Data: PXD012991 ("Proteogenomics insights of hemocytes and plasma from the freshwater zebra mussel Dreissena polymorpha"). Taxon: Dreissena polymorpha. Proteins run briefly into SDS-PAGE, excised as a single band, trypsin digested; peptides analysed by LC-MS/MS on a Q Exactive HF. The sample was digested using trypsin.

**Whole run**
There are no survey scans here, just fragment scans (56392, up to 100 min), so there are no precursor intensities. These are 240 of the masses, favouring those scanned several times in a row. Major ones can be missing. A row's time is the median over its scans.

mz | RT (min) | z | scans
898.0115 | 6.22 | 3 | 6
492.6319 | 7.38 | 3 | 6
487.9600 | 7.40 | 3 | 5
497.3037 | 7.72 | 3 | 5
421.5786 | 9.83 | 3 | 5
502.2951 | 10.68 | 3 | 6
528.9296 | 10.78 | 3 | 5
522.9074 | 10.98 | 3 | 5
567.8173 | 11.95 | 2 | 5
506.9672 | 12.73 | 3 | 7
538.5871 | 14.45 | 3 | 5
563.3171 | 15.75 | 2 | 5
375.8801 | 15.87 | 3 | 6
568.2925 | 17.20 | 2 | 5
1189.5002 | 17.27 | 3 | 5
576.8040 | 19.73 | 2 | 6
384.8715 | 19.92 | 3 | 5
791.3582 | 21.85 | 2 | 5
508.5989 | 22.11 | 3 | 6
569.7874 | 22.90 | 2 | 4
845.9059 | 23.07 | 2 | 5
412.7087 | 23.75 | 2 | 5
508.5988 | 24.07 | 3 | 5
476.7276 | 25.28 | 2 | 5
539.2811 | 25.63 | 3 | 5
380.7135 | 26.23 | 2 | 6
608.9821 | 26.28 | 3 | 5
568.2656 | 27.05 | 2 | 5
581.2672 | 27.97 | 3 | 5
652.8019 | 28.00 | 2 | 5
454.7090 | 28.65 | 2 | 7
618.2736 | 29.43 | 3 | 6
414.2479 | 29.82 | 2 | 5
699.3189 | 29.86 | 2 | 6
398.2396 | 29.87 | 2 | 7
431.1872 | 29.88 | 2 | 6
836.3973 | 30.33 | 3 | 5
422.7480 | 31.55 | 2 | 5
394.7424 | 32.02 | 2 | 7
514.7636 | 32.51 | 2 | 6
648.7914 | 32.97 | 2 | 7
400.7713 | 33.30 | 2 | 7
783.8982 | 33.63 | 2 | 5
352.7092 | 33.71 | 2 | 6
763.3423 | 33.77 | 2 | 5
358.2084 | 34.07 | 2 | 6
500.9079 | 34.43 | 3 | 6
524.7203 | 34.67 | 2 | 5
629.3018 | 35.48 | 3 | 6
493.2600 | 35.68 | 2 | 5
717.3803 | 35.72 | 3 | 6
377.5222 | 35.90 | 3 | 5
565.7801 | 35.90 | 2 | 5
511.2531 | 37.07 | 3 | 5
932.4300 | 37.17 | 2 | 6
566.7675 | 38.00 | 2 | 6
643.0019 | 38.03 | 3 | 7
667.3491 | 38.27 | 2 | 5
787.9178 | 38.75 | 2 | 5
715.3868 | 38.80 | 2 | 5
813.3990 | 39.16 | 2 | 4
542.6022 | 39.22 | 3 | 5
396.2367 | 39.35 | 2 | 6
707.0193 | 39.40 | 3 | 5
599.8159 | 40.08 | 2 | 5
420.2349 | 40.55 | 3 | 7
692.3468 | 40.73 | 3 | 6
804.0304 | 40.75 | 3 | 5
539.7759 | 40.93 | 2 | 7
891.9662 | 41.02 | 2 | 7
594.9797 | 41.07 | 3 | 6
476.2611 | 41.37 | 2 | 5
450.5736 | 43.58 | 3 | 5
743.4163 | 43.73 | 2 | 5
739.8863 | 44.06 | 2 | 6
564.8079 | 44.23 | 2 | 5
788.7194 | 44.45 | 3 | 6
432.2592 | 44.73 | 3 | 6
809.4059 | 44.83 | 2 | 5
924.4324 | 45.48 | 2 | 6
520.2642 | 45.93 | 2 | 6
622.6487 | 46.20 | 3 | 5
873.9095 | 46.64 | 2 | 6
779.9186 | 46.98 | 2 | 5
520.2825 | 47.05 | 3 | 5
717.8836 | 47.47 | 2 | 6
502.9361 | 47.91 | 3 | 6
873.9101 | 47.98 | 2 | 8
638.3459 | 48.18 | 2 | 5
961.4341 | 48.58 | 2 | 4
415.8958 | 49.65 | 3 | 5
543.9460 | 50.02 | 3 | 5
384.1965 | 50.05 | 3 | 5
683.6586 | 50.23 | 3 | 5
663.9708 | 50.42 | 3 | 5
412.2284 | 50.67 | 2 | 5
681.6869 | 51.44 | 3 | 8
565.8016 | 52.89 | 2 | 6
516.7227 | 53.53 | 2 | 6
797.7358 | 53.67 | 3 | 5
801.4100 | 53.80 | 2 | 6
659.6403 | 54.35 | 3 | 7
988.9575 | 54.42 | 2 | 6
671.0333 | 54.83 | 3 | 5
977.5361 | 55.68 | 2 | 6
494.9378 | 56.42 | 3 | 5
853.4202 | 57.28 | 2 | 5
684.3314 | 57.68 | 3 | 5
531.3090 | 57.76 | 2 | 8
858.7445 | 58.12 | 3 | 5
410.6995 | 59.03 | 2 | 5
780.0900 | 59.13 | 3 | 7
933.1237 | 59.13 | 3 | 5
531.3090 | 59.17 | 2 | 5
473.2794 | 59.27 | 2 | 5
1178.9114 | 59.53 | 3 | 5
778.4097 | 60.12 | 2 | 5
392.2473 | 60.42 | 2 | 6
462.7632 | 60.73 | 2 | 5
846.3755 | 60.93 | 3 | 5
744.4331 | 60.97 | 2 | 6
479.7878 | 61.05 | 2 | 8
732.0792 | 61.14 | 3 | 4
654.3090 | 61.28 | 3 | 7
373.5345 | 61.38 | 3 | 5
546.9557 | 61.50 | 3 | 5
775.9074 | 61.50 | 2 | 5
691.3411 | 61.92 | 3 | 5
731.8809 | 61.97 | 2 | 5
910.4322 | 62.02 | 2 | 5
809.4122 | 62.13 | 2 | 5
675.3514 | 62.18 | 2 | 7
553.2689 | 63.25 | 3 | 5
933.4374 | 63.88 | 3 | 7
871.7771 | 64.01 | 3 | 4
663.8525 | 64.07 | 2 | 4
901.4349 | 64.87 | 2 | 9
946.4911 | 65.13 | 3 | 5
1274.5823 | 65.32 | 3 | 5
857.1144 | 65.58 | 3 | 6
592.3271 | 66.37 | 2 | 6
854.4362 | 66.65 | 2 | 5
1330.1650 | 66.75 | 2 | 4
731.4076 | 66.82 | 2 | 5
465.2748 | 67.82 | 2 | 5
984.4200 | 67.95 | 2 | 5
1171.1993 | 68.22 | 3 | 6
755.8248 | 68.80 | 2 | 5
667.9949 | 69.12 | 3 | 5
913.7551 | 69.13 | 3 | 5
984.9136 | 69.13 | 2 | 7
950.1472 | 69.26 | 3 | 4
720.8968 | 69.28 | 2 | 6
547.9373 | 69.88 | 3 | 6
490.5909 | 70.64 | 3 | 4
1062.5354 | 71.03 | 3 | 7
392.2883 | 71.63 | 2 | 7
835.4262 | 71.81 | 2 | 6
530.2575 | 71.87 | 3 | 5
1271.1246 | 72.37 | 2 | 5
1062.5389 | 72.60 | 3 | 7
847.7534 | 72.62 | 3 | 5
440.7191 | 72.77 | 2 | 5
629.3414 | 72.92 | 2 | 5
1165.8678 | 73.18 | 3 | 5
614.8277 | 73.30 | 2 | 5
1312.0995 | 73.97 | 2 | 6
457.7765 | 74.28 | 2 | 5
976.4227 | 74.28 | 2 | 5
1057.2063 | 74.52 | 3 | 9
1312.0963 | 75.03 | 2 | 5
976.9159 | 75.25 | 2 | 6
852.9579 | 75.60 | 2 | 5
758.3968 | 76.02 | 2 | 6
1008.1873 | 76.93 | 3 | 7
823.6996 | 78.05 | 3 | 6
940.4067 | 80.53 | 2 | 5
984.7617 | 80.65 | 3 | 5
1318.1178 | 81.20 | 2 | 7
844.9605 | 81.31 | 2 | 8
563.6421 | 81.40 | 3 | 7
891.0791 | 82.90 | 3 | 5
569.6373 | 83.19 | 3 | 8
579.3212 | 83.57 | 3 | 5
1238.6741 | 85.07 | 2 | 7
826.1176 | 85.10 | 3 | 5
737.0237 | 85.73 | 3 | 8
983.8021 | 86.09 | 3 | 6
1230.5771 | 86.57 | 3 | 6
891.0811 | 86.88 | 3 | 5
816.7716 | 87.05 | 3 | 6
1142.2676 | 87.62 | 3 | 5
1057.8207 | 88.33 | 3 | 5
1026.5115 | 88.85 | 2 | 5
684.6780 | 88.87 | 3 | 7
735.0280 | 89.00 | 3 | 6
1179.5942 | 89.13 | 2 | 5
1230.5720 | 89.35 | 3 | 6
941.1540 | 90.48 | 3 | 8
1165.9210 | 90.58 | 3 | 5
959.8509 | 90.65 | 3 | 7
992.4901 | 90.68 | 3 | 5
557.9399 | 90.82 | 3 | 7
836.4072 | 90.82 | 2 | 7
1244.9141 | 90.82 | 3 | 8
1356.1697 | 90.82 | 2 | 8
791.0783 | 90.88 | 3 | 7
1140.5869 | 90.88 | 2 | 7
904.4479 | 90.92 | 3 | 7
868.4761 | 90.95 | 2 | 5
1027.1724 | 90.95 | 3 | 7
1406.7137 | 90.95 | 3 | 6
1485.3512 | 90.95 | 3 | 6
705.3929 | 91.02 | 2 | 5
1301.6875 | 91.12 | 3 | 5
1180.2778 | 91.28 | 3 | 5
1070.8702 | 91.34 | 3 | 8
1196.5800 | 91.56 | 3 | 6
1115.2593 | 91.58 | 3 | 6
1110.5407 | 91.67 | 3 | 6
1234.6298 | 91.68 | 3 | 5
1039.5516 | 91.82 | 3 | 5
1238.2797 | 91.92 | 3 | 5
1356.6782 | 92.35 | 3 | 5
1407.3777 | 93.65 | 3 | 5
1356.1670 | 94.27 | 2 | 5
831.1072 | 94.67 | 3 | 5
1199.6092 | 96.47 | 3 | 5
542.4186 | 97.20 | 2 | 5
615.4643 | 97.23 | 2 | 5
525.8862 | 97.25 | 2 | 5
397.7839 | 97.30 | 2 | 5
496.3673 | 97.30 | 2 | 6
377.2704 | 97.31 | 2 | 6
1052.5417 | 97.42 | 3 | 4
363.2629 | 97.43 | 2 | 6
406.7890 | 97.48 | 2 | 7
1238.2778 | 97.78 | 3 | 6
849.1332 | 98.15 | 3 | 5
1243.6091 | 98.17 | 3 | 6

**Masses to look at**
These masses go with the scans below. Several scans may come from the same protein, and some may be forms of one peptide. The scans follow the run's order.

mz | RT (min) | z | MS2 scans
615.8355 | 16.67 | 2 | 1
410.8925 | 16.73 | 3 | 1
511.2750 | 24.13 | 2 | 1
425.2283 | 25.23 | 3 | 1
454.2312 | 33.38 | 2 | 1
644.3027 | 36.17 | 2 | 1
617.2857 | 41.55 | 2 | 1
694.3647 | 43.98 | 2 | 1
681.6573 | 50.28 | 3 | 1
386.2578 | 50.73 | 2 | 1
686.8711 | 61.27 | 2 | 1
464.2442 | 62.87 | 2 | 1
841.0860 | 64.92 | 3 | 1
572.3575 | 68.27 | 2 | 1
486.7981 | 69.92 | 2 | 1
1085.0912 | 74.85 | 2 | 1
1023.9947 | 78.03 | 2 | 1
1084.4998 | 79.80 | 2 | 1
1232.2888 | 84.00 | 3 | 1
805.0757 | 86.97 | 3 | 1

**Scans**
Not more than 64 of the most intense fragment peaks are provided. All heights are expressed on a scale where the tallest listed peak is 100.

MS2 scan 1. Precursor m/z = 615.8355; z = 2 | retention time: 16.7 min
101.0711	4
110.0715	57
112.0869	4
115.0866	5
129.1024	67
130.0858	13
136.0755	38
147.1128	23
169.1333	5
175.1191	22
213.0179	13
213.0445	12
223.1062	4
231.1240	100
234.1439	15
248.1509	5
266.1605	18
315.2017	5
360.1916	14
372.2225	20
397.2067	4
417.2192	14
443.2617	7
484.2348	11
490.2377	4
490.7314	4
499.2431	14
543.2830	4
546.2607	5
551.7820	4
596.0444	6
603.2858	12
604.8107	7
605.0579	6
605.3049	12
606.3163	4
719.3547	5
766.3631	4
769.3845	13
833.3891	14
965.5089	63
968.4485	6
Peak annotations: 147.1128 -> y1 +K, 315.2017 -> y3 +PA, 372.2225 -> y4 +G, 443.2617 -> y5 +A, 606.3163 -> y6 +Y, 769.3845 -> y7 +Y, 965.5089 -> y9 +PV, 551.7820 -> y10(2+) +H, 266.1605 -> b2 +KH, 129.1024 -> y1-H2O, 130.0858 -> y1-NH3, 543.2830 -> y10-NH3(2+), 248.1509 -> b2-H2O, 360.1916 -> int(PVY), 110.0715 -> imm H, 136.0755 -> imm Y
Top hit: KHPVYYAGPAK (prob. 99%)
Protein: fumarate hydratase (DPMN_191874, A0A9D3Y1U5)

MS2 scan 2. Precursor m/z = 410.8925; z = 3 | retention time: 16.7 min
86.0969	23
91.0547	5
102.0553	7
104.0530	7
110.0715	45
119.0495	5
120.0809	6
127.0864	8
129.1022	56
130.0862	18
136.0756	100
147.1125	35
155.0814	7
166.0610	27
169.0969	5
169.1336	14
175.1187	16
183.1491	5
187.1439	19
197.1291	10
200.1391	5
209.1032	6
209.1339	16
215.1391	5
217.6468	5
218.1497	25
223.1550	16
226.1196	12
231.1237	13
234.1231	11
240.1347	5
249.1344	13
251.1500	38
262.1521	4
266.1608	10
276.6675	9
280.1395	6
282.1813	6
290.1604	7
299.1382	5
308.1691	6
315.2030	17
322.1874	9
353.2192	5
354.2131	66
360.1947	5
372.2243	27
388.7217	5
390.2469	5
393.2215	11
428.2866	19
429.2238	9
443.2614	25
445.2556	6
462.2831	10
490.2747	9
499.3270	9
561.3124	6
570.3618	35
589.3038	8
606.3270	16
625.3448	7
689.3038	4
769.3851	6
The same neutral mass as scan 1, in a different charge state and at about the same time. Shared peaks include scan 1's b2, y1, y3, y4, y5, y6 and y7.
Peak annotations: 147.1125 -> y1 +K, 218.1497 -> y2 +A, 315.2030 -> y3 +P, 372.2243 -> y4 +G, 443.2614 -> y5 +A, 606.3270 -> y6 +Y, 769.3851 -> y7 +Y, 266.1608 -> b2 +KH, 462.2831 -> b4 +PV, 625.3448 -> b5 +Y, 129.1022 -> y1-H2O, 130.0862 -> y1-NH3, 200.1391 -> y2-H2O, 354.2131 -> y4-H2O, 589.3038 -> y6-NH3, 249.1344 -> b2-NH3, 445.2556 -> b4-NH3, 226.1196 -> int(AGP), 360.1947 -> int(PVY), 110.0715 -> imm H, 136.0756 -> imm Y
Top hit: KHPVYYAGPAK (prob. 99%)
Protein: fumarate hydratase (DPMN_191874, A0A9D3Y1U5)

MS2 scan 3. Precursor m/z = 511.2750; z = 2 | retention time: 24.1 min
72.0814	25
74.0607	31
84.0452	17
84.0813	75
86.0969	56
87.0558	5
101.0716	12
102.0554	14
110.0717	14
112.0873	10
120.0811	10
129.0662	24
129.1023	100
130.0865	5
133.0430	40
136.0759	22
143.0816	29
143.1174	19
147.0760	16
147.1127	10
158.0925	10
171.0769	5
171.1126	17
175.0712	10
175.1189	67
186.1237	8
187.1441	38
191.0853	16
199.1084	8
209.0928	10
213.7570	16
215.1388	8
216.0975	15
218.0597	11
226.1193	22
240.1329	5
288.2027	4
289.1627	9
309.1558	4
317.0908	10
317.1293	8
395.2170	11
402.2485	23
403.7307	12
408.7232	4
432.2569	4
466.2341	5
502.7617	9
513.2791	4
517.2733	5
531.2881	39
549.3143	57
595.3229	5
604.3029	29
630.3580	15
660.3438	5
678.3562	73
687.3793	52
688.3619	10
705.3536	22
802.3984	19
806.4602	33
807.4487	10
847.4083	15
Peak annotations: 175.1189 -> y1 +R, 288.2027 -> y2 +L, 402.2485 -> y3 +N, 549.3143 -> y4 +F, 678.3562 -> y5 +E, 403.7307 -> y6(2+) +K, 216.0975 -> b2 +TN, 158.0925 -> y1-NH3, 660.3438 -> y5-H2O, 395.2170 -> y6-NH3(2+), 74.0607 -> a1, 502.7617 -> precursor-NH3(2+), 84.0452 -> imm E-H2O, 84.0813 -> imm K-NH3, 86.0969 -> imm L/I, 87.0558 -> imm N, 102.0554 -> imm E, 112.0873 -> imm R-NH3, 120.0811 -> imm F
Top hit: TNKEFNLR (prob. 99%)
Protein: Uncharacterized protein (DPMN_041224, A0A9D4CWU0)

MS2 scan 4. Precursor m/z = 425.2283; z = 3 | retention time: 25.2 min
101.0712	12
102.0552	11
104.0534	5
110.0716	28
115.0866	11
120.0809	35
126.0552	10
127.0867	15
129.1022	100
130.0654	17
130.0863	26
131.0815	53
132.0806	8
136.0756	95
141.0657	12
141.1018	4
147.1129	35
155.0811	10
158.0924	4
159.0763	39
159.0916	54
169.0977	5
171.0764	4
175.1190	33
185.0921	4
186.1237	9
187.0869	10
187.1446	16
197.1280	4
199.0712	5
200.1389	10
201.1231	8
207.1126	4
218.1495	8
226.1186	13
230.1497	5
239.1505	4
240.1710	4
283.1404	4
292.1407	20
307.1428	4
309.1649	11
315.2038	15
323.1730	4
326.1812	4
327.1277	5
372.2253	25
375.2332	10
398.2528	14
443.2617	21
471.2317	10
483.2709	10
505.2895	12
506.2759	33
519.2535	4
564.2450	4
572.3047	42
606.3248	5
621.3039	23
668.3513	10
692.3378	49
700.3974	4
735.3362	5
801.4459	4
Relative to scan 1, this peptide measures about 43.01 Da heavier. Shared peaks include scan 1's y1, y3, y4, y5 and y6. Moved by the same mass: that scan's b2 to 309.1649.
Peak annotations: 147.1129 -> y1 +K, 218.1495 -> y2 +A, 315.2038 -> y3 +P, 372.2253 -> y4 +G, 443.2617 -> y5 +A, 606.3248 -> y6 +Y, 309.1649 -> b2 +K(+43.01)H, 505.2895 -> b4 +PV, 668.3513 -> b5 +Y, 129.1022 -> y1-H2O, 130.0863 -> y1-NH3, 200.1389 -> y2-H2O, 201.1231 -> y2-NH3, 292.1407 -> b2-NH3, 471.2317 -> b8-H2O(2+), 226.1186 -> int(AGP), 110.0716 -> imm H, 136.0756 -> imm Y
Top hit: K(+43.01)HPVYYAGPAK (prob. 85%)
Protein: fumarate hydratase (DPMN_191874, A0A9D3Y1U5)

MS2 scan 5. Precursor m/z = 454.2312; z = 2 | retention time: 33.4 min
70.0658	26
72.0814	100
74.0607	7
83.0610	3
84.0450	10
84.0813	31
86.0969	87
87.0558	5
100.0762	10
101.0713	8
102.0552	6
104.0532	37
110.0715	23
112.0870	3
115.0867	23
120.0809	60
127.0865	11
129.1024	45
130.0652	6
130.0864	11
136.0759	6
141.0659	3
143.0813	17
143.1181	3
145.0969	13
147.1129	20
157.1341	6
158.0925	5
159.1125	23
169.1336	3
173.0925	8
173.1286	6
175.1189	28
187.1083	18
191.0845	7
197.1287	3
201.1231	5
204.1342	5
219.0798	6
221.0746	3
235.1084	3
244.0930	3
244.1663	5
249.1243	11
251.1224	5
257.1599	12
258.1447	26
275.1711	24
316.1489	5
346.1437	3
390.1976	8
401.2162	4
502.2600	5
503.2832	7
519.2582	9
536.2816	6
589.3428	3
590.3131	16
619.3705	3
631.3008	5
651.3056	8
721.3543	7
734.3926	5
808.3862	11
Peak annotations: 147.1129 -> y1 +K, 275.1711 -> y2 +Q, 503.2832 -> y4 +DI, 721.3543 -> y6 +AM(+15.99), 187.1083 -> b2 +SV, 258.1447 -> b3 +A, 129.1024 -> y1-H2O, 130.0864 -> y1-NH3, 257.1599 -> y2-H2O, 159.1125 -> a2, 191.0845 -> int(AM(+15.99)-CO), 219.0798 -> int(AM(+15.99)), 72.0814 -> imm V, 84.0450 -> imm Q-NH3, 84.0813 -> imm K-NH3, 86.0969 -> imm L/I, 101.0713 -> imm Q, 104.0532 -> imm M
Top hit: SVAM(+15.99)DIQK (prob. 98%)
Protein: Cilia- and flagella-associated protein 46 (DPMN_167744, A0A9D4IYW2)

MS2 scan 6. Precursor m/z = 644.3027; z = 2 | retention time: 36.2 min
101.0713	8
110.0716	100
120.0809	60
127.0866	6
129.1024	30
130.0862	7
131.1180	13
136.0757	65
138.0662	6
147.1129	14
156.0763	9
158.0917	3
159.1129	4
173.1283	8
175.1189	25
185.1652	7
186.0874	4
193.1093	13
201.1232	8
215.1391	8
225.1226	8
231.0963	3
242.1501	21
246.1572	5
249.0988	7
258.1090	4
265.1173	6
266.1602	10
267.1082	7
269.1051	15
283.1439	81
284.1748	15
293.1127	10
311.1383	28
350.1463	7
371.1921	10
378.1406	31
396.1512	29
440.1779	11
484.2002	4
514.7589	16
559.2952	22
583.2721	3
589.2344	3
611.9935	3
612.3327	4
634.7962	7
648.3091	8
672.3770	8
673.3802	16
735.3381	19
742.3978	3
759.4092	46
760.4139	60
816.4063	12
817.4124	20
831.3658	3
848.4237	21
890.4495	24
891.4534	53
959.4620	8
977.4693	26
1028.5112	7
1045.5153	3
Peak annotations: 147.1129 -> y1 +K, 284.1748 -> y2 +H, 648.3091 -> y5 +SNY, 735.3381 -> y6 +S, 848.4237 -> y7 +L, 977.4693 -> y8 +E, 311.1383 -> b2 +FY, 440.1779 -> b3 +E, 129.1024 -> y1-H2O, 130.0862 -> y1-NH3, 266.1602 -> y2-H2O, 959.4620 -> y8-H2O, 283.1439 -> a2, 173.1283 -> int(LS-CO), 201.1232 -> int(LS), 265.1173 -> int(YE-CO), 293.1127 -> int(YE), 110.0716 -> imm H, 120.0809 -> imm F, 136.0757 -> imm Y
Top hit: FYELSSNYHK (prob. 99%)
Protein: 26S proteasome non-ATPase regulatory subunit 13 (DPMN_040898, A0A9D4CXK3)

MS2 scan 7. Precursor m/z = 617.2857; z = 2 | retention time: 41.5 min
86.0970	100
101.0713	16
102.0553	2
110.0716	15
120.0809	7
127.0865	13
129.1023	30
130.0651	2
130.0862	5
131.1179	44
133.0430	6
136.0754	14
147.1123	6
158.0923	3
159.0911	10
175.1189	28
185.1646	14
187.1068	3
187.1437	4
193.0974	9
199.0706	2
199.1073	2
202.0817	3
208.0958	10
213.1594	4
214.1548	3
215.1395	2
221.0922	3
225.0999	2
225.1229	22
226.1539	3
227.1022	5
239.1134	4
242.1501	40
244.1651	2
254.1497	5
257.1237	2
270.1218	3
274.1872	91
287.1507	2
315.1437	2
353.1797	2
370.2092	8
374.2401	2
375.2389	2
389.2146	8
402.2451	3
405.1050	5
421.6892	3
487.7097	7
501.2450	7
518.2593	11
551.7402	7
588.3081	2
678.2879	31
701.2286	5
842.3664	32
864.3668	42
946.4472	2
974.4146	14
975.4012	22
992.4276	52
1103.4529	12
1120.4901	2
Peak annotations: 175.1189 -> y1 +R, 274.1872 -> y2 +V, 389.2146 -> y3 +D, 518.2593 -> y4 +E, 678.2879 -> y5 +C(+57.02), 864.3668 -> y6 +W, 992.4276 -> y7 +Q, 1120.4901 -> y8 +Q, 242.1501 -> b2 +LQ, 370.2092 -> b3 +Q, 158.0923 -> y1-NH3, 974.4146 -> y7-H2O, 975.4012 -> y7-NH3, 487.7097 -> y7-H2O(2+), 1103.4529 -> y8-NH3, 551.7402 -> y8-H2O(2+), 225.1229 -> b2-NH3, 353.1797 -> b3-NH3, 214.1548 -> a2, 257.1237 -> int(QQ), 287.1507 -> int(QW-CO), 315.1437 -> int(QW), 405.1050 -> int(C(+57.02)ED), 86.0970 -> imm L/I, 101.0713 -> imm Q, 102.0553 -> imm E, 133.0430 -> imm C(cam), 159.0911 -> imm W
Top hit: LQQWC(+57.02)EDVR (prob. 99%)
Protein: 26S proteasome non-ATPase regulatory subunit 13 (DPMN_040898, A0A9D4CXK3)

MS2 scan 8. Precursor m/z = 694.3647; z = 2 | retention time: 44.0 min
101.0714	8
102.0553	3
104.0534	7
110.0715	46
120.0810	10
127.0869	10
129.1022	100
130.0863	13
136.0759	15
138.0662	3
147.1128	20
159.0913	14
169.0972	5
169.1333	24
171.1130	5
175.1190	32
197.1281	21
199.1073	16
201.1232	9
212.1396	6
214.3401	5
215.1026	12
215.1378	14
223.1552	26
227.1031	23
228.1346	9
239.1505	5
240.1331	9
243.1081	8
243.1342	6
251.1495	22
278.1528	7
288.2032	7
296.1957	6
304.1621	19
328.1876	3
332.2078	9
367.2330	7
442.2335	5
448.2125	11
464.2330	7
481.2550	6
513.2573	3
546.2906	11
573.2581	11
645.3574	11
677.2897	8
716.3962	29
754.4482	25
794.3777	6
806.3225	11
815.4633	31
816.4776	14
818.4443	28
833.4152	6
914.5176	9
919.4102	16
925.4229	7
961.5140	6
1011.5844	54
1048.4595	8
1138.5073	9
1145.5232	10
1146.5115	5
Peak annotations: 147.1128 -> y1 +K, 818.4443 -> y7, 215.1026 -> b2 +VD, 328.1876 -> b3 +L, 442.2335 -> b4 +N, 129.1022 -> y1-H2O, 130.0863 -> y1-NH3, 754.4482 -> y7-CH4SO, 101.0714 -> imm Q, 104.0534 -> imm M
Top hit: VDLNQPM(+15.99)SQVLK (prob. 90%)
Protein: fumarate hydratase (DPMN_191874, A0A9D3Y1U5)

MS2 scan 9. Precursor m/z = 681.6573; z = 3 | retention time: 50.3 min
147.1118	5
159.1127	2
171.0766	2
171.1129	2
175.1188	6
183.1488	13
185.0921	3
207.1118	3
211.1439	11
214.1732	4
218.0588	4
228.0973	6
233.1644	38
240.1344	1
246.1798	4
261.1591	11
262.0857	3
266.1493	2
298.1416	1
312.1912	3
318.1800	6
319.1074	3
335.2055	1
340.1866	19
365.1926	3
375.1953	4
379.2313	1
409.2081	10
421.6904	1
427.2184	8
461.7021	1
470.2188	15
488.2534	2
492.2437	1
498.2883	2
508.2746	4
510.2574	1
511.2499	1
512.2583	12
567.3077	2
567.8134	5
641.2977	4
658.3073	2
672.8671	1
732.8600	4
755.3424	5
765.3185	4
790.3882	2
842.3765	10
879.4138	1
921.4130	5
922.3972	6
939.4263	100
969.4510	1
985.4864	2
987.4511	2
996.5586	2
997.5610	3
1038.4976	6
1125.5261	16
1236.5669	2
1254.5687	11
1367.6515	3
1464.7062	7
Peak annotations: 175.1188 -> y1 +R, 375.1953 -> y3 +AE, 512.2583 -> y4 +H, 641.2977 -> y5 +E, 755.3424 -> y6 +N, 842.3765 -> y7 +S, 421.6904 -> y7(2+), 939.4263 -> y8 +P, 470.2188 -> y8(2+), 1038.4976 -> y9 +V, 1125.5261 -> y10 +S, 1254.5687 -> y11 +E, 1367.6515 -> y12 +L, 1464.7062 -> y13 +P, 732.8600 -> y13(2+), 261.1591 -> b2 +FL, 318.1800 -> b3 +G, 921.4130 -> y8-H2O, 922.3972 -> y8-NH3, 461.7021 -> y8-NH3(2+), 1236.5669 -> y11-H2O, 658.3073 -> b6-H2O, 987.4511 -> b9-H2O, 233.1644 -> a2, 171.1129 -> int(LG), 183.1488 -> int(PL-CO), 185.0921 -> int(PS), 211.1439 -> int(PL), 218.0588 -> int(GC(+57.02)), 262.0857 -> int(C(+57.02)T), 312.1912 -> int(TPL), 319.1074 -> int(GC(+57.02)T), 340.1866 -> int(PLE), 427.2184 -> int(PLES)
Top hit: FLGC(+57.02)TPLESVPSNEHAER (prob. 99%)
Protein: 26S proteasome non-ATPase regulatory subunit 13 (DPMN_040898, A0A9D4CXK3)

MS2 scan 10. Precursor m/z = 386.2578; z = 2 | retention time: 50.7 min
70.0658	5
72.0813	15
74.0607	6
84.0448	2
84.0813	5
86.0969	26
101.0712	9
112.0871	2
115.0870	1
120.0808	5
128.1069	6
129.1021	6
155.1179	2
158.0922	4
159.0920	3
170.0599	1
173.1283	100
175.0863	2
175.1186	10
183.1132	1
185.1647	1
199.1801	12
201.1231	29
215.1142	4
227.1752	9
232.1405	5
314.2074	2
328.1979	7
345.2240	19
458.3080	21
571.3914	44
Peak annotations: 175.1186 -> y1 +R, 232.1405 -> y2 +G, 345.2240 -> y3 +L, 458.3080 -> y4 +I, 571.3914 -> y5 +L, 201.1231 -> b2 +TV, 314.2074 -> b3 +L, 158.0922 -> y1-NH3, 215.1142 -> y2-NH3, 328.1979 -> y3-NH3, 183.1132 -> b2-H2O, 74.0607 -> a1, 173.1283 -> a2, 199.1801 -> int(LI-CO), 227.1752 -> int(LI), 72.0813 -> imm V, 86.0969 -> imm L/I, 112.0871 -> imm R-NH3
Top hit: TVLILGR (prob. 95%)
Protein: Uncharacterized protein (DPMN_041224, A0A9D4CWU0)

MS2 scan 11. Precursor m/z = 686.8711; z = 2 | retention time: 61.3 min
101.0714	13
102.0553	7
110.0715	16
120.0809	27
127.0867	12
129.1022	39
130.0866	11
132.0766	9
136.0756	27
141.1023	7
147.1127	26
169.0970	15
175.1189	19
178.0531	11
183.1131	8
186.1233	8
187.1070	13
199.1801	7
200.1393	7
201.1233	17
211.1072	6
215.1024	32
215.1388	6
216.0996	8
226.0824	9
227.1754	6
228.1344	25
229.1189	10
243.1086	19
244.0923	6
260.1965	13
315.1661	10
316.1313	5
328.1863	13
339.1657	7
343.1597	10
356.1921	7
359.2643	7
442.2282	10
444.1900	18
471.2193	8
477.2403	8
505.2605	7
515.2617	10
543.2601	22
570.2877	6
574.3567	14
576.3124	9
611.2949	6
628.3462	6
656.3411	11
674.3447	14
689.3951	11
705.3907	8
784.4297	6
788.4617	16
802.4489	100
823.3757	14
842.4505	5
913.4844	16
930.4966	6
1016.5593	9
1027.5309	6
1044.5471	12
Peak annotations: 147.1127 -> y1 +K, 260.1965 -> y2 +L, 359.2643 -> y3 +V, 574.3567 -> y5 +SQ, 705.3907 -> y6 +M, 802.4489 -> y7 +P, 1044.5471 -> y9 +NQ, 215.1024 -> b2 +VD, 328.1863 -> b3 +L, 442.2282 -> b4 +N, 570.2877 -> b5 +Q, 129.1022 -> y1-H2O, 130.0866 -> y1-NH3, 913.4844 -> y8-NH3, 1027.5309 -> y9-NH3, 187.1070 -> a2, 315.1661 -> int(SQV), 316.1313 -> int(PMS), 343.1597 -> int(DLN), 356.1921 -> int(LNQ), 444.1900 -> int(QPMS), 471.2193 -> int(DLNQ), 543.2601 -> int(PMSQV), 656.3411 -> int(PMSQVL), 101.0714 -> imm Q
Top hit: VDLNQPMSQVLK as its M+1 isotope (prob. 99%)
Protein: fumarate hydratase (DPMN_191874, A0A9D3Y1U5)

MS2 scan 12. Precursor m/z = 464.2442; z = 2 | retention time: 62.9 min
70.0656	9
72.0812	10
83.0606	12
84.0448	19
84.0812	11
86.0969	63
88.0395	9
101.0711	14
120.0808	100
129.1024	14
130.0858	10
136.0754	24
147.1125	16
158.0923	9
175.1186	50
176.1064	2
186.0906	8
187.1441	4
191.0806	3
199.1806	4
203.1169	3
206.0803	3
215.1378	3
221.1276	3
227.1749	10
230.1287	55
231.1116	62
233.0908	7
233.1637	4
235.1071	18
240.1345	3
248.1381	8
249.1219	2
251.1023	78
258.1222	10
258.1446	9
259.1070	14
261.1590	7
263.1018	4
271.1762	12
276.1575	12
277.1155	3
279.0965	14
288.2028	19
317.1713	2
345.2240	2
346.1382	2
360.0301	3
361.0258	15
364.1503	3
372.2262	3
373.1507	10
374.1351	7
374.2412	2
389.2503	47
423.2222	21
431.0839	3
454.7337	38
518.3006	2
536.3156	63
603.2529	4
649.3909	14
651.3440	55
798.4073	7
Peak annotations: 175.1186 -> y1 +R, 288.2028 -> y2 +L, 389.2503 -> y3 +T, 536.3156 -> y4 +F, 651.3440 -> y5 +D, 798.4073 -> y6 +F, 158.0923 -> y1-NH3, 271.1762 -> y2-NH3, 372.2262 -> y3-NH3, 317.1713 -> y5-H2O(2+), 258.1222 -> b2-H2O, 259.1070 -> b2-NH3, 373.1507 -> b3-H2O, 374.1351 -> b3-NH3, 101.0711 -> a1, 248.1381 -> a2, 454.7337 -> precursor-H2O(2+), 187.1441 -> int(TL-CO), 215.1378 -> int(TL), 221.1276 -> int(FT-CO), 231.1116 -> int(FT-H2O), 235.1071 -> int(FD-CO), 249.1219 -> int(FT), 263.1018 -> int(FD), 346.1382 -> int(DFT-H2O), 364.1503 -> int(DFT), 84.0448 -> imm Q-NH3, 86.0969 -> imm L/I, 88.0395 -> imm D, 120.0808 -> imm F
Top hit: QFDFTLR as its M+1 isotope (prob. 85%)

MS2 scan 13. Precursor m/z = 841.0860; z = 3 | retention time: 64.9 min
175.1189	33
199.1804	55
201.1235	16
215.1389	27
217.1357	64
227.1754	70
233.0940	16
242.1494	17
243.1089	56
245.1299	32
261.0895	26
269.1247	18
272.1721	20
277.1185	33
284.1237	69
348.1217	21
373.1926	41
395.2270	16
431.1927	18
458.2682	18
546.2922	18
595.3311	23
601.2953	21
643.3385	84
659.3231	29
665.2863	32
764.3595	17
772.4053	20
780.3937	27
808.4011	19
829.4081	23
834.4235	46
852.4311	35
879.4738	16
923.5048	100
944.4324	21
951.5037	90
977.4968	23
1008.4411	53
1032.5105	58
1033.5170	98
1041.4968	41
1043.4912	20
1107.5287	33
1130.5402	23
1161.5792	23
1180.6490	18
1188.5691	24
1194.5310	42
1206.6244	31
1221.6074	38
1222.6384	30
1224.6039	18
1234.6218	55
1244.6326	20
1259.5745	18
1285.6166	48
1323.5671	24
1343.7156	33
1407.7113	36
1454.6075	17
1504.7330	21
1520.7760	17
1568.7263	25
Peak annotations: 175.1189 -> y1 +R, 659.3231 -> y5, 772.4053 -> y6 +I, 1244.6326 -> y11, 1407.7113 -> y12 +Y, 1520.7760 -> y13 +I, 829.4081 -> y14(2+) +H, 243.1089 -> b3 +GNA, 458.2682 -> y4-CH4SO, 595.3311 -> y5-CH4SO, 1130.5402 -> y20-H2O(2+), 1259.5745 -> b12-NH3
Top hit: GNAAFETATHIYGSTNLIHM(+15.99)ISR as its M+1 isotope (prob. 90%)
Protein: Uncharacterized protein (DPMN_041224, A0A9D4CWU0)

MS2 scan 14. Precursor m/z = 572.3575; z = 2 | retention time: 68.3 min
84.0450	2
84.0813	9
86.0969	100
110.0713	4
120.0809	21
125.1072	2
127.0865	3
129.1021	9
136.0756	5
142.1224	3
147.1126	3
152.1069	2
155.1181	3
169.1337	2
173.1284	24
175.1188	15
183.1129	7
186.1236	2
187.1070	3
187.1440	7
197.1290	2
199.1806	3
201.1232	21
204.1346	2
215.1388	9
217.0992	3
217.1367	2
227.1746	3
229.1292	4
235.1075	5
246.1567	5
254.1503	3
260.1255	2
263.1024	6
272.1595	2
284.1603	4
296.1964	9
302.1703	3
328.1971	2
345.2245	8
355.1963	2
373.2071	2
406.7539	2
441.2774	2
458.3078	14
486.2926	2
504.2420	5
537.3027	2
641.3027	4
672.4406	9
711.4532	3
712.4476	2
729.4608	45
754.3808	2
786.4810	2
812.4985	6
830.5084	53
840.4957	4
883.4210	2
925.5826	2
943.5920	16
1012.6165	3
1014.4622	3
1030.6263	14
Peak annotations: 175.1188 -> y1 +R, 246.1567 -> y2 +A, 345.2245 -> y3 +V, 458.3078 -> y4 +I, 672.4406 -> y6 +TL, 729.4608 -> y7 +G, 830.5084 -> y8 +T, 943.5920 -> y9 +L, 1030.6263 -> y10 +S, 201.1232 -> b2 +LS, 229.1292 -> y2-NH3, 328.1971 -> y3-NH3, 441.2774 -> y4-NH3, 711.4532 -> y7-H2O, 812.4985 -> y8-H2O, 406.7539 -> y8-H2O(2+), 925.5826 -> y9-H2O, 1012.6165 -> y10-H2O, 183.1129 -> b2-H2O, 296.1964 -> b3-H2O, 173.1284 -> a2, 187.1440 -> int(LT-CO), 197.1290 -> int(LT-H2O), 199.1806 -> int(LI-CO), 215.1388 -> int(LT), 227.1746 -> int(LI), 254.1503 -> int(LTG-H2O), 260.1255 -> int(TGT), 272.1595 -> int(LTG), 284.1603 -> int(SLT-H2O), 302.1703 -> int(SLT), 373.2071 -> int(LTGT), 86.0969 -> imm L/I
Top hit: LSLTGTLIVAR (prob. 99%)
Protein: fumarate hydratase (DPMN_191874, A0A9D3Y1U5)

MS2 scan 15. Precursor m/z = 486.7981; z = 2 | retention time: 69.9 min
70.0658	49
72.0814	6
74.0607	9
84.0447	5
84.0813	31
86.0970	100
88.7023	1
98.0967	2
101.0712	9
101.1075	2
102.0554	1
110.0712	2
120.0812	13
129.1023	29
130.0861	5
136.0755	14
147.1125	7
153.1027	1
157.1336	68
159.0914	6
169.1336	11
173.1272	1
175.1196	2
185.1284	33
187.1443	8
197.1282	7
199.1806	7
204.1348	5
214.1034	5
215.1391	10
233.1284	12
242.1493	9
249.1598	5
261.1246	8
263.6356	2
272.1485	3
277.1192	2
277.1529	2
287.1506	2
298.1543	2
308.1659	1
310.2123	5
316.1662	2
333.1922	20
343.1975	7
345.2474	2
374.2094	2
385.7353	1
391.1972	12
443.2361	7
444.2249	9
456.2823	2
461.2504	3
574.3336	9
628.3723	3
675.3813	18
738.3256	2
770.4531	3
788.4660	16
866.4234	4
Peak annotations: 147.1125 -> y1 +K, 333.1922 -> y2 +W, 461.2504 -> y3 +Q, 574.3336 -> y4 +L, 675.3813 -> y5 +T, 788.4660 -> y6 +L, 185.1284 -> b2 +AL, 129.1023 -> y1-H2O, 130.0861 -> y1-NH3, 316.1662 -> y2-NH3, 444.2249 -> y3-NH3, 770.4531 -> y6-H2O, 385.7353 -> y6-H2O(2+), 157.1336 -> a2, 187.1443 -> int(LT-CO), 197.1282 -> int(LT-H2O), 215.1391 -> int(LT), 242.1493 -> int(LQ), 343.1975 -> int(TLQ), 456.2823 -> int(LTLQ), 74.0607 -> imm T, 84.0447 -> imm Q-NH3, 84.0813 -> imm K-NH3, 86.0970 -> imm L/I, 101.0712 -> imm Q, 101.1075 -> imm K, 159.0914 -> imm W
Top hit: ALLTLQWK (prob. 99%)
Protein: Uncharacterized protein (DPMN_127737, A0A9D4H2K2)

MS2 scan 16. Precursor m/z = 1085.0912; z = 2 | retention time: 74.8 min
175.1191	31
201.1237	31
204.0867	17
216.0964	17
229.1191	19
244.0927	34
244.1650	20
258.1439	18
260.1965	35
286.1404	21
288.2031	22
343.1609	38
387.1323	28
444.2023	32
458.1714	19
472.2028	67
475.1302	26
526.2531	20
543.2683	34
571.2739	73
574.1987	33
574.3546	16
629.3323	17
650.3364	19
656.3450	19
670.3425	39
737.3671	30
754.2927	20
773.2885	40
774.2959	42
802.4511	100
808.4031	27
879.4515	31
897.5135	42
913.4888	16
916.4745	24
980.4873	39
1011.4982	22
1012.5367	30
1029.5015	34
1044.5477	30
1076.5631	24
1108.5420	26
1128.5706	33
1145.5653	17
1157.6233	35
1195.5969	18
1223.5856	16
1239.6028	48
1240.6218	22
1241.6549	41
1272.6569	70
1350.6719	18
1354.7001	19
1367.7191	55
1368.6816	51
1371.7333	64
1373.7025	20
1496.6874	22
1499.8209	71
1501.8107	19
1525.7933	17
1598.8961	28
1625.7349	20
Peak annotations: 260.1965 -> y2 +LK, 574.3546 -> y5 +SQV, 802.4511 -> y7 +PM, 1044.5477 -> y9 +NQ, 1157.6233 -> y10 +L, 1272.6569 -> y11 +D, 1371.7333 -> y12 +V, 1499.8209 -> y13 +K, 1598.8961 -> y14 +V, 229.1191 -> b2 +DL, 286.1404 -> b3 +G, 343.1609 -> b4 +G, 472.2028 -> b5 +E, 571.2739 -> b6 +V, 670.3425 -> b7 +V, 897.5135 -> b9 +KV, 1012.5367 -> b10 +D, 1367.7191 -> b13 +LNQ, 913.4888 -> y8-NH3, 1354.7001 -> y12-NH3, 1350.6719 -> b13-NH3, 201.1237 -> a2, 258.1439 -> a3, 1076.5631 -> precursor-NH3(2+), 216.0964 -> int(SQ), 244.0927 -> int(GGE), 656.3450 -> int(PMSQVL)
Top hit: DLGGEVVKVDLNQPMSQVLK (prob. 90%)
Protein: fumarate hydratase (DPMN_191874, A0A9D3Y1U5)

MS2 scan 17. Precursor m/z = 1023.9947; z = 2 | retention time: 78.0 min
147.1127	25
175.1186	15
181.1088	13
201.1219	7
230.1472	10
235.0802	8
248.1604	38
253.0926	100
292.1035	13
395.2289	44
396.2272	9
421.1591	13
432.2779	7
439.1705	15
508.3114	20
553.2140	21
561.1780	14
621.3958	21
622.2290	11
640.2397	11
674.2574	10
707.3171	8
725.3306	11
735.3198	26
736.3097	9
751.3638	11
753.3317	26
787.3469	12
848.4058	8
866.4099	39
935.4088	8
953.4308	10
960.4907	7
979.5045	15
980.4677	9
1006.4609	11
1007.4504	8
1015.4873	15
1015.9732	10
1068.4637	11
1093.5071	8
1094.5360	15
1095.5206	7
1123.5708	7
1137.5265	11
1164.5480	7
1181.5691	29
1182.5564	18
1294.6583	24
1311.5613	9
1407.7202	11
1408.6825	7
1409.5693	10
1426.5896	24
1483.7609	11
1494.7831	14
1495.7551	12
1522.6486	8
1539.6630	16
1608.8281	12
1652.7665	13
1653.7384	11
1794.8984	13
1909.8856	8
Peak annotations: 147.1127 -> y1 +K, 248.1604 -> y2 +T, 395.2289 -> y3 +F, 508.3114 -> y4 +L, 621.3958 -> y5 +L, 979.5045 -> y8 +NED, 1094.5360 -> y9 +D, 1181.5691 -> y10 +S, 1294.6583 -> y11 +L, 1407.7202 -> y12 +L, 1494.7831 -> y13 +S, 1608.8281 -> y14 +N, 1794.8984 -> y15 +W, 1909.8856 -> y16 +D, 253.0926 -> b2 +HD, 439.1705 -> b3 +W, 553.2140 -> b4 +N, 640.2397 -> b5 +S, 753.3317 -> b6 +L, 866.4099 -> b7 +L, 953.4308 -> b8 +S, 1068.4637 -> b9 +D, 1311.5613 -> b11 +NE, 1426.5896 -> b12 +D, 1539.6630 -> b13 +L, 1652.7665 -> b14 +L, 230.1472 -> y2-H2O, 1164.5480 -> y10-NH3, 235.0802 -> b2-H2O, 421.1591 -> b3-H2O, 622.2290 -> b5-H2O, 735.3198 -> b6-H2O, 736.3097 -> b6-NH3, 848.4058 -> b7-H2O, 1409.5693 -> b12-NH3, 1522.6486 -> b13-NH3, 725.3306 -> a6, 1015.4873 -> precursor-NH3(2+), 201.1219 -> int(SL)
Top hit: HDWNSLLSDNEDLLFTK (prob. 99%)
Protein: Uncharacterized protein (DPMN_041224, A0A9D4CWU0)

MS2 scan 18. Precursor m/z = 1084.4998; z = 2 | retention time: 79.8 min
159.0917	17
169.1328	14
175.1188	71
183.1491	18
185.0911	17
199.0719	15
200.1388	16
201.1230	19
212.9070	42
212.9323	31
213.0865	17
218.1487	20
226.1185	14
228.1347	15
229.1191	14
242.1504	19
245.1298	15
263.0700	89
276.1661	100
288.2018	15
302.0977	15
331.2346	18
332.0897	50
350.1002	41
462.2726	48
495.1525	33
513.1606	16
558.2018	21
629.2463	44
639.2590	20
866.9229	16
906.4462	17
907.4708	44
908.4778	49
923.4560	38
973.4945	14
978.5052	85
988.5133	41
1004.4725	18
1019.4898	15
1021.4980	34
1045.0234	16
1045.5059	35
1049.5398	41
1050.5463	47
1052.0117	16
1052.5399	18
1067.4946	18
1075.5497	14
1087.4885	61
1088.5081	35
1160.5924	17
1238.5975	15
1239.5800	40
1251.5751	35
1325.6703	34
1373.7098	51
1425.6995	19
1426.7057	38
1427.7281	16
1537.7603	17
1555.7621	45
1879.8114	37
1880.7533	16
Peak annotations: 218.1487 -> y2 +AK, 331.2346 -> y3 +L, 462.2726 -> y4 +M, 907.4708 -> y9, 978.5052 -> y10 +A, 1049.5398 -> y11 +A, 1325.6703 -> y13 +FQ(+0.98), 1426.7057 -> y14 +T, 1555.7621 -> y15 +E, 263.0700 -> b2 +M(+15.99)D, 350.1002 -> b3 +S, 513.1606 -> b4 +Y, 200.1388 -> y2-H2O, 201.1230 -> y2-NH3, 1160.5924 -> y12-H2O, 1537.7603 -> y15-H2O, 199.0719 -> b2-CH4SO, 332.0897 -> b3-H2O, 495.1525 -> b4-H2O, 908.4778 -> y9 13C, 1050.5463 -> y11 13C
Top hit: M(+15.99)DSYVETFQ(+0.98)AAGGSMIMLAK as its M+1 isotope (prob. 80%) / M(+15.99)DSYVETFQAAGGSMIMLAK as its M+2 isotope (prob. 10%)
Deamidation and a 13C precursor both add about 1 Da.
Protein: fumarate hydratase (DPMN_191874, A0A9D3Y1U5)

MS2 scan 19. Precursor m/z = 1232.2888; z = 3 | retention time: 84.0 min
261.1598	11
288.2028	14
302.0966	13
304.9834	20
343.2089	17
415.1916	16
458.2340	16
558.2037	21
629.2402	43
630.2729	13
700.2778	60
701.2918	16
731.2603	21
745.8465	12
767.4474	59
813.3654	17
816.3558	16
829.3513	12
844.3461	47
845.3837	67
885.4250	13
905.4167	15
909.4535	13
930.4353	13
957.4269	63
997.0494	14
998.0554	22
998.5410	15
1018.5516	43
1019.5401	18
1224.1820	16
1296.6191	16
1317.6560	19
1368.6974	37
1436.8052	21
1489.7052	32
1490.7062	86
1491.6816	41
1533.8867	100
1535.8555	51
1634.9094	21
Peak annotations: 288.2028 -> y2 +LR, 1533.8867 -> y13, 767.4474 -> y13(2+), 1634.9094 -> y14 +T, 1368.6974 -> y23(2+), 302.0966 -> b3 +EGD, 731.2603 -> b6 +YEH, 844.3461 -> b7 +I, 957.4269 -> b8 +I
Top hit: EGDYEHIIPLC(+57.02)TDEIC(+57.02)ITPPTHFQQLALLLR as its M+2 isotope (prob. 60%)
Protein: Uncharacterized protein (DPMN_127737, A0A9D4H2K2), if the peptide is right

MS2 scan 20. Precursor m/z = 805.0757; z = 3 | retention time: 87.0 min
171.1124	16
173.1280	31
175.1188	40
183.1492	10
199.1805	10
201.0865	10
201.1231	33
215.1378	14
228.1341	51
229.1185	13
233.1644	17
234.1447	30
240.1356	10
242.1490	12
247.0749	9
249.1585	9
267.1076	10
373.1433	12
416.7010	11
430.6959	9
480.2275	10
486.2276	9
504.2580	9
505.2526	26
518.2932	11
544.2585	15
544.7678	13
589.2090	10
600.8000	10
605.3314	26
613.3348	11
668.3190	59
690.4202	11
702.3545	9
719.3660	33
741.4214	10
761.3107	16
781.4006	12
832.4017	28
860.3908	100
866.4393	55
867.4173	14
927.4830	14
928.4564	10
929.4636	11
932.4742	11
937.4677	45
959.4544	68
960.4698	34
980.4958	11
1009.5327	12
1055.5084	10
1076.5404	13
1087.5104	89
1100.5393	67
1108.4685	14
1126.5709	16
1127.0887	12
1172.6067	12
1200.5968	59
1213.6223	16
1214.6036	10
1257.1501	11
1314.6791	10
Peak annotations: 234.1447 -> y2 +SK, 518.2932 -> y5 +GNI, 605.3314 -> y6 +S, 719.3660 -> y7 +N, 866.4393 -> y8 +F, 937.4677 -> y9 +A, 1100.5393 -> y10 +Y, 1213.6223 -> y11 +L, 761.3107 -> b6, 860.3908 -> b7 +V, 430.6959 -> b7(2+), 959.4544 -> b8 +V, 480.2275 -> b8(2+), 1087.5104 -> b9 +Q, 544.2585 -> b9(2+), 1200.5968 -> b10 +L, 600.8000 -> b10(2+), 1172.6067 -> a10, 173.1280 -> int(IS-CO), 201.1231 -> int(IS), 228.1341 -> int(VQ), 242.1490 -> int(QL), 373.1433 -> int(NSGN)
Top hit: STDRDWVVQLLYAFNSGNISK (prob. 99%)
Protein: 26S proteasome non-ATPase regulatory subunit 13 (DPMN_040898, A0A9D4CXK3)

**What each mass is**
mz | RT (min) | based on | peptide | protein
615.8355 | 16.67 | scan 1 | KHPVYYAGPAK | fumarate hydratase (A0A9D3Y1U5)
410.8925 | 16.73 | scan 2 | KHPVYYAGPAK | fumarate hydratase (A0A9D3Y1U5)
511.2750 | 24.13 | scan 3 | TNKEFNLR | Uncharacterized protein (A0A9D4CWU0)
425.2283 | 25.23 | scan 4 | K(+43.01)HPVYYAGPAK | fumarate hydratase (A0A9D3Y1U5)
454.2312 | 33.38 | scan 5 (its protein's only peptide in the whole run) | SVAM(+15.99)DIQK | Cilia- and flagella-associated protein 46 (A0A9D4IYW2) (rests on one peptide)
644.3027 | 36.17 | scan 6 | FYELSSNYHK | 26S proteasome non-ATPase regulatory subunit 13 (A0A9D4CXK3)
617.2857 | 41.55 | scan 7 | LQQWC(+57.02)EDVR | 26S proteasome non-ATPase regulatory subunit 13 (A0A9D4CXK3)
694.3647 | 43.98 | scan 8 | VDLNQPM(+15.99)SQVLK | fumarate hydratase (A0A9D3Y1U5)
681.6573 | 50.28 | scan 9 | FLGC(+57.02)TPLESVPSNEHAER | 26S proteasome non-ATPase regulatory subunit 13 (A0A9D4CXK3)
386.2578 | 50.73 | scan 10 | TVLILGR | Uncharacterized protein (A0A9D4CWU0)
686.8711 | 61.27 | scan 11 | VDLNQPMSQVLK as its M+1 isotope | fumarate hydratase (A0A9D3Y1U5)
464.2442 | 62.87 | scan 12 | QFDFTLR as its M+1 isotope | -
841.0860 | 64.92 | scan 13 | GNAAFETATHIYGSTNLIHM(+15.99)ISR as its M+1 isotope | Uncharacterized protein (A0A9D4CWU0)
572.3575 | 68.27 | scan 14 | LSLTGTLIVAR | fumarate hydratase (A0A9D3Y1U5)
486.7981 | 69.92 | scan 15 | ALLTLQWK | Uncharacterized protein (A0A9D4H2K2)
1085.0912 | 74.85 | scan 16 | DLGGEVVKVDLNQPMSQVLK | fumarate hydratase (A0A9D3Y1U5)
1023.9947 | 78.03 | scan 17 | HDWNSLLSDNEDLLFTK | Uncharacterized protein (A0A9D4CWU0)
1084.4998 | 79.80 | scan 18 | M(+15.99)DSYVETFQ(+0.98)AAGGSMIMLAK as its M+1 isotope (uncertain) | fumarate hydratase (A0A9D3Y1U5)
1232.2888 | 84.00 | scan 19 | EGDYEHIIPLC(+57.02)TDEIC(+57.02)ITPPTHFQQLALLLR as its M+2 isotope (uncertain) | Uncharacterized protein (A0A9D4H2K2), if the peptide is right
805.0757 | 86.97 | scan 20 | STDRDWVVQLLYAFNSGNISK | 26S proteasome non-ATPase regulatory subunit 13 (A0A9D4CXK3)

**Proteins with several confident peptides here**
- Scans 1, 2, 4, 8, 11, 14, 16 and 18: 5 peptides of fumarate hydratase (DPMN_191874, A0A9D3Y1U5). These scans cover residues 383-402, 413-423, 446-456 and 474-493 of its 571 residues.
- Scans 3, 10, 13 and 17: 4 peptides of Uncharacterized protein (DPMN_041224, A0A9D4CWU0). These scans cover residues 80-104 and 206-235 of its 250 residues.
- Scans 6, 7, 9 and 20: 4 peptides of 26S proteasome non-ATPase regulatory subunit 13 (DPMN_040898, A0A9D4CXK3). These scans cover residues 157-166, 181-198, 229-249 and 355-363 of its 378 residues.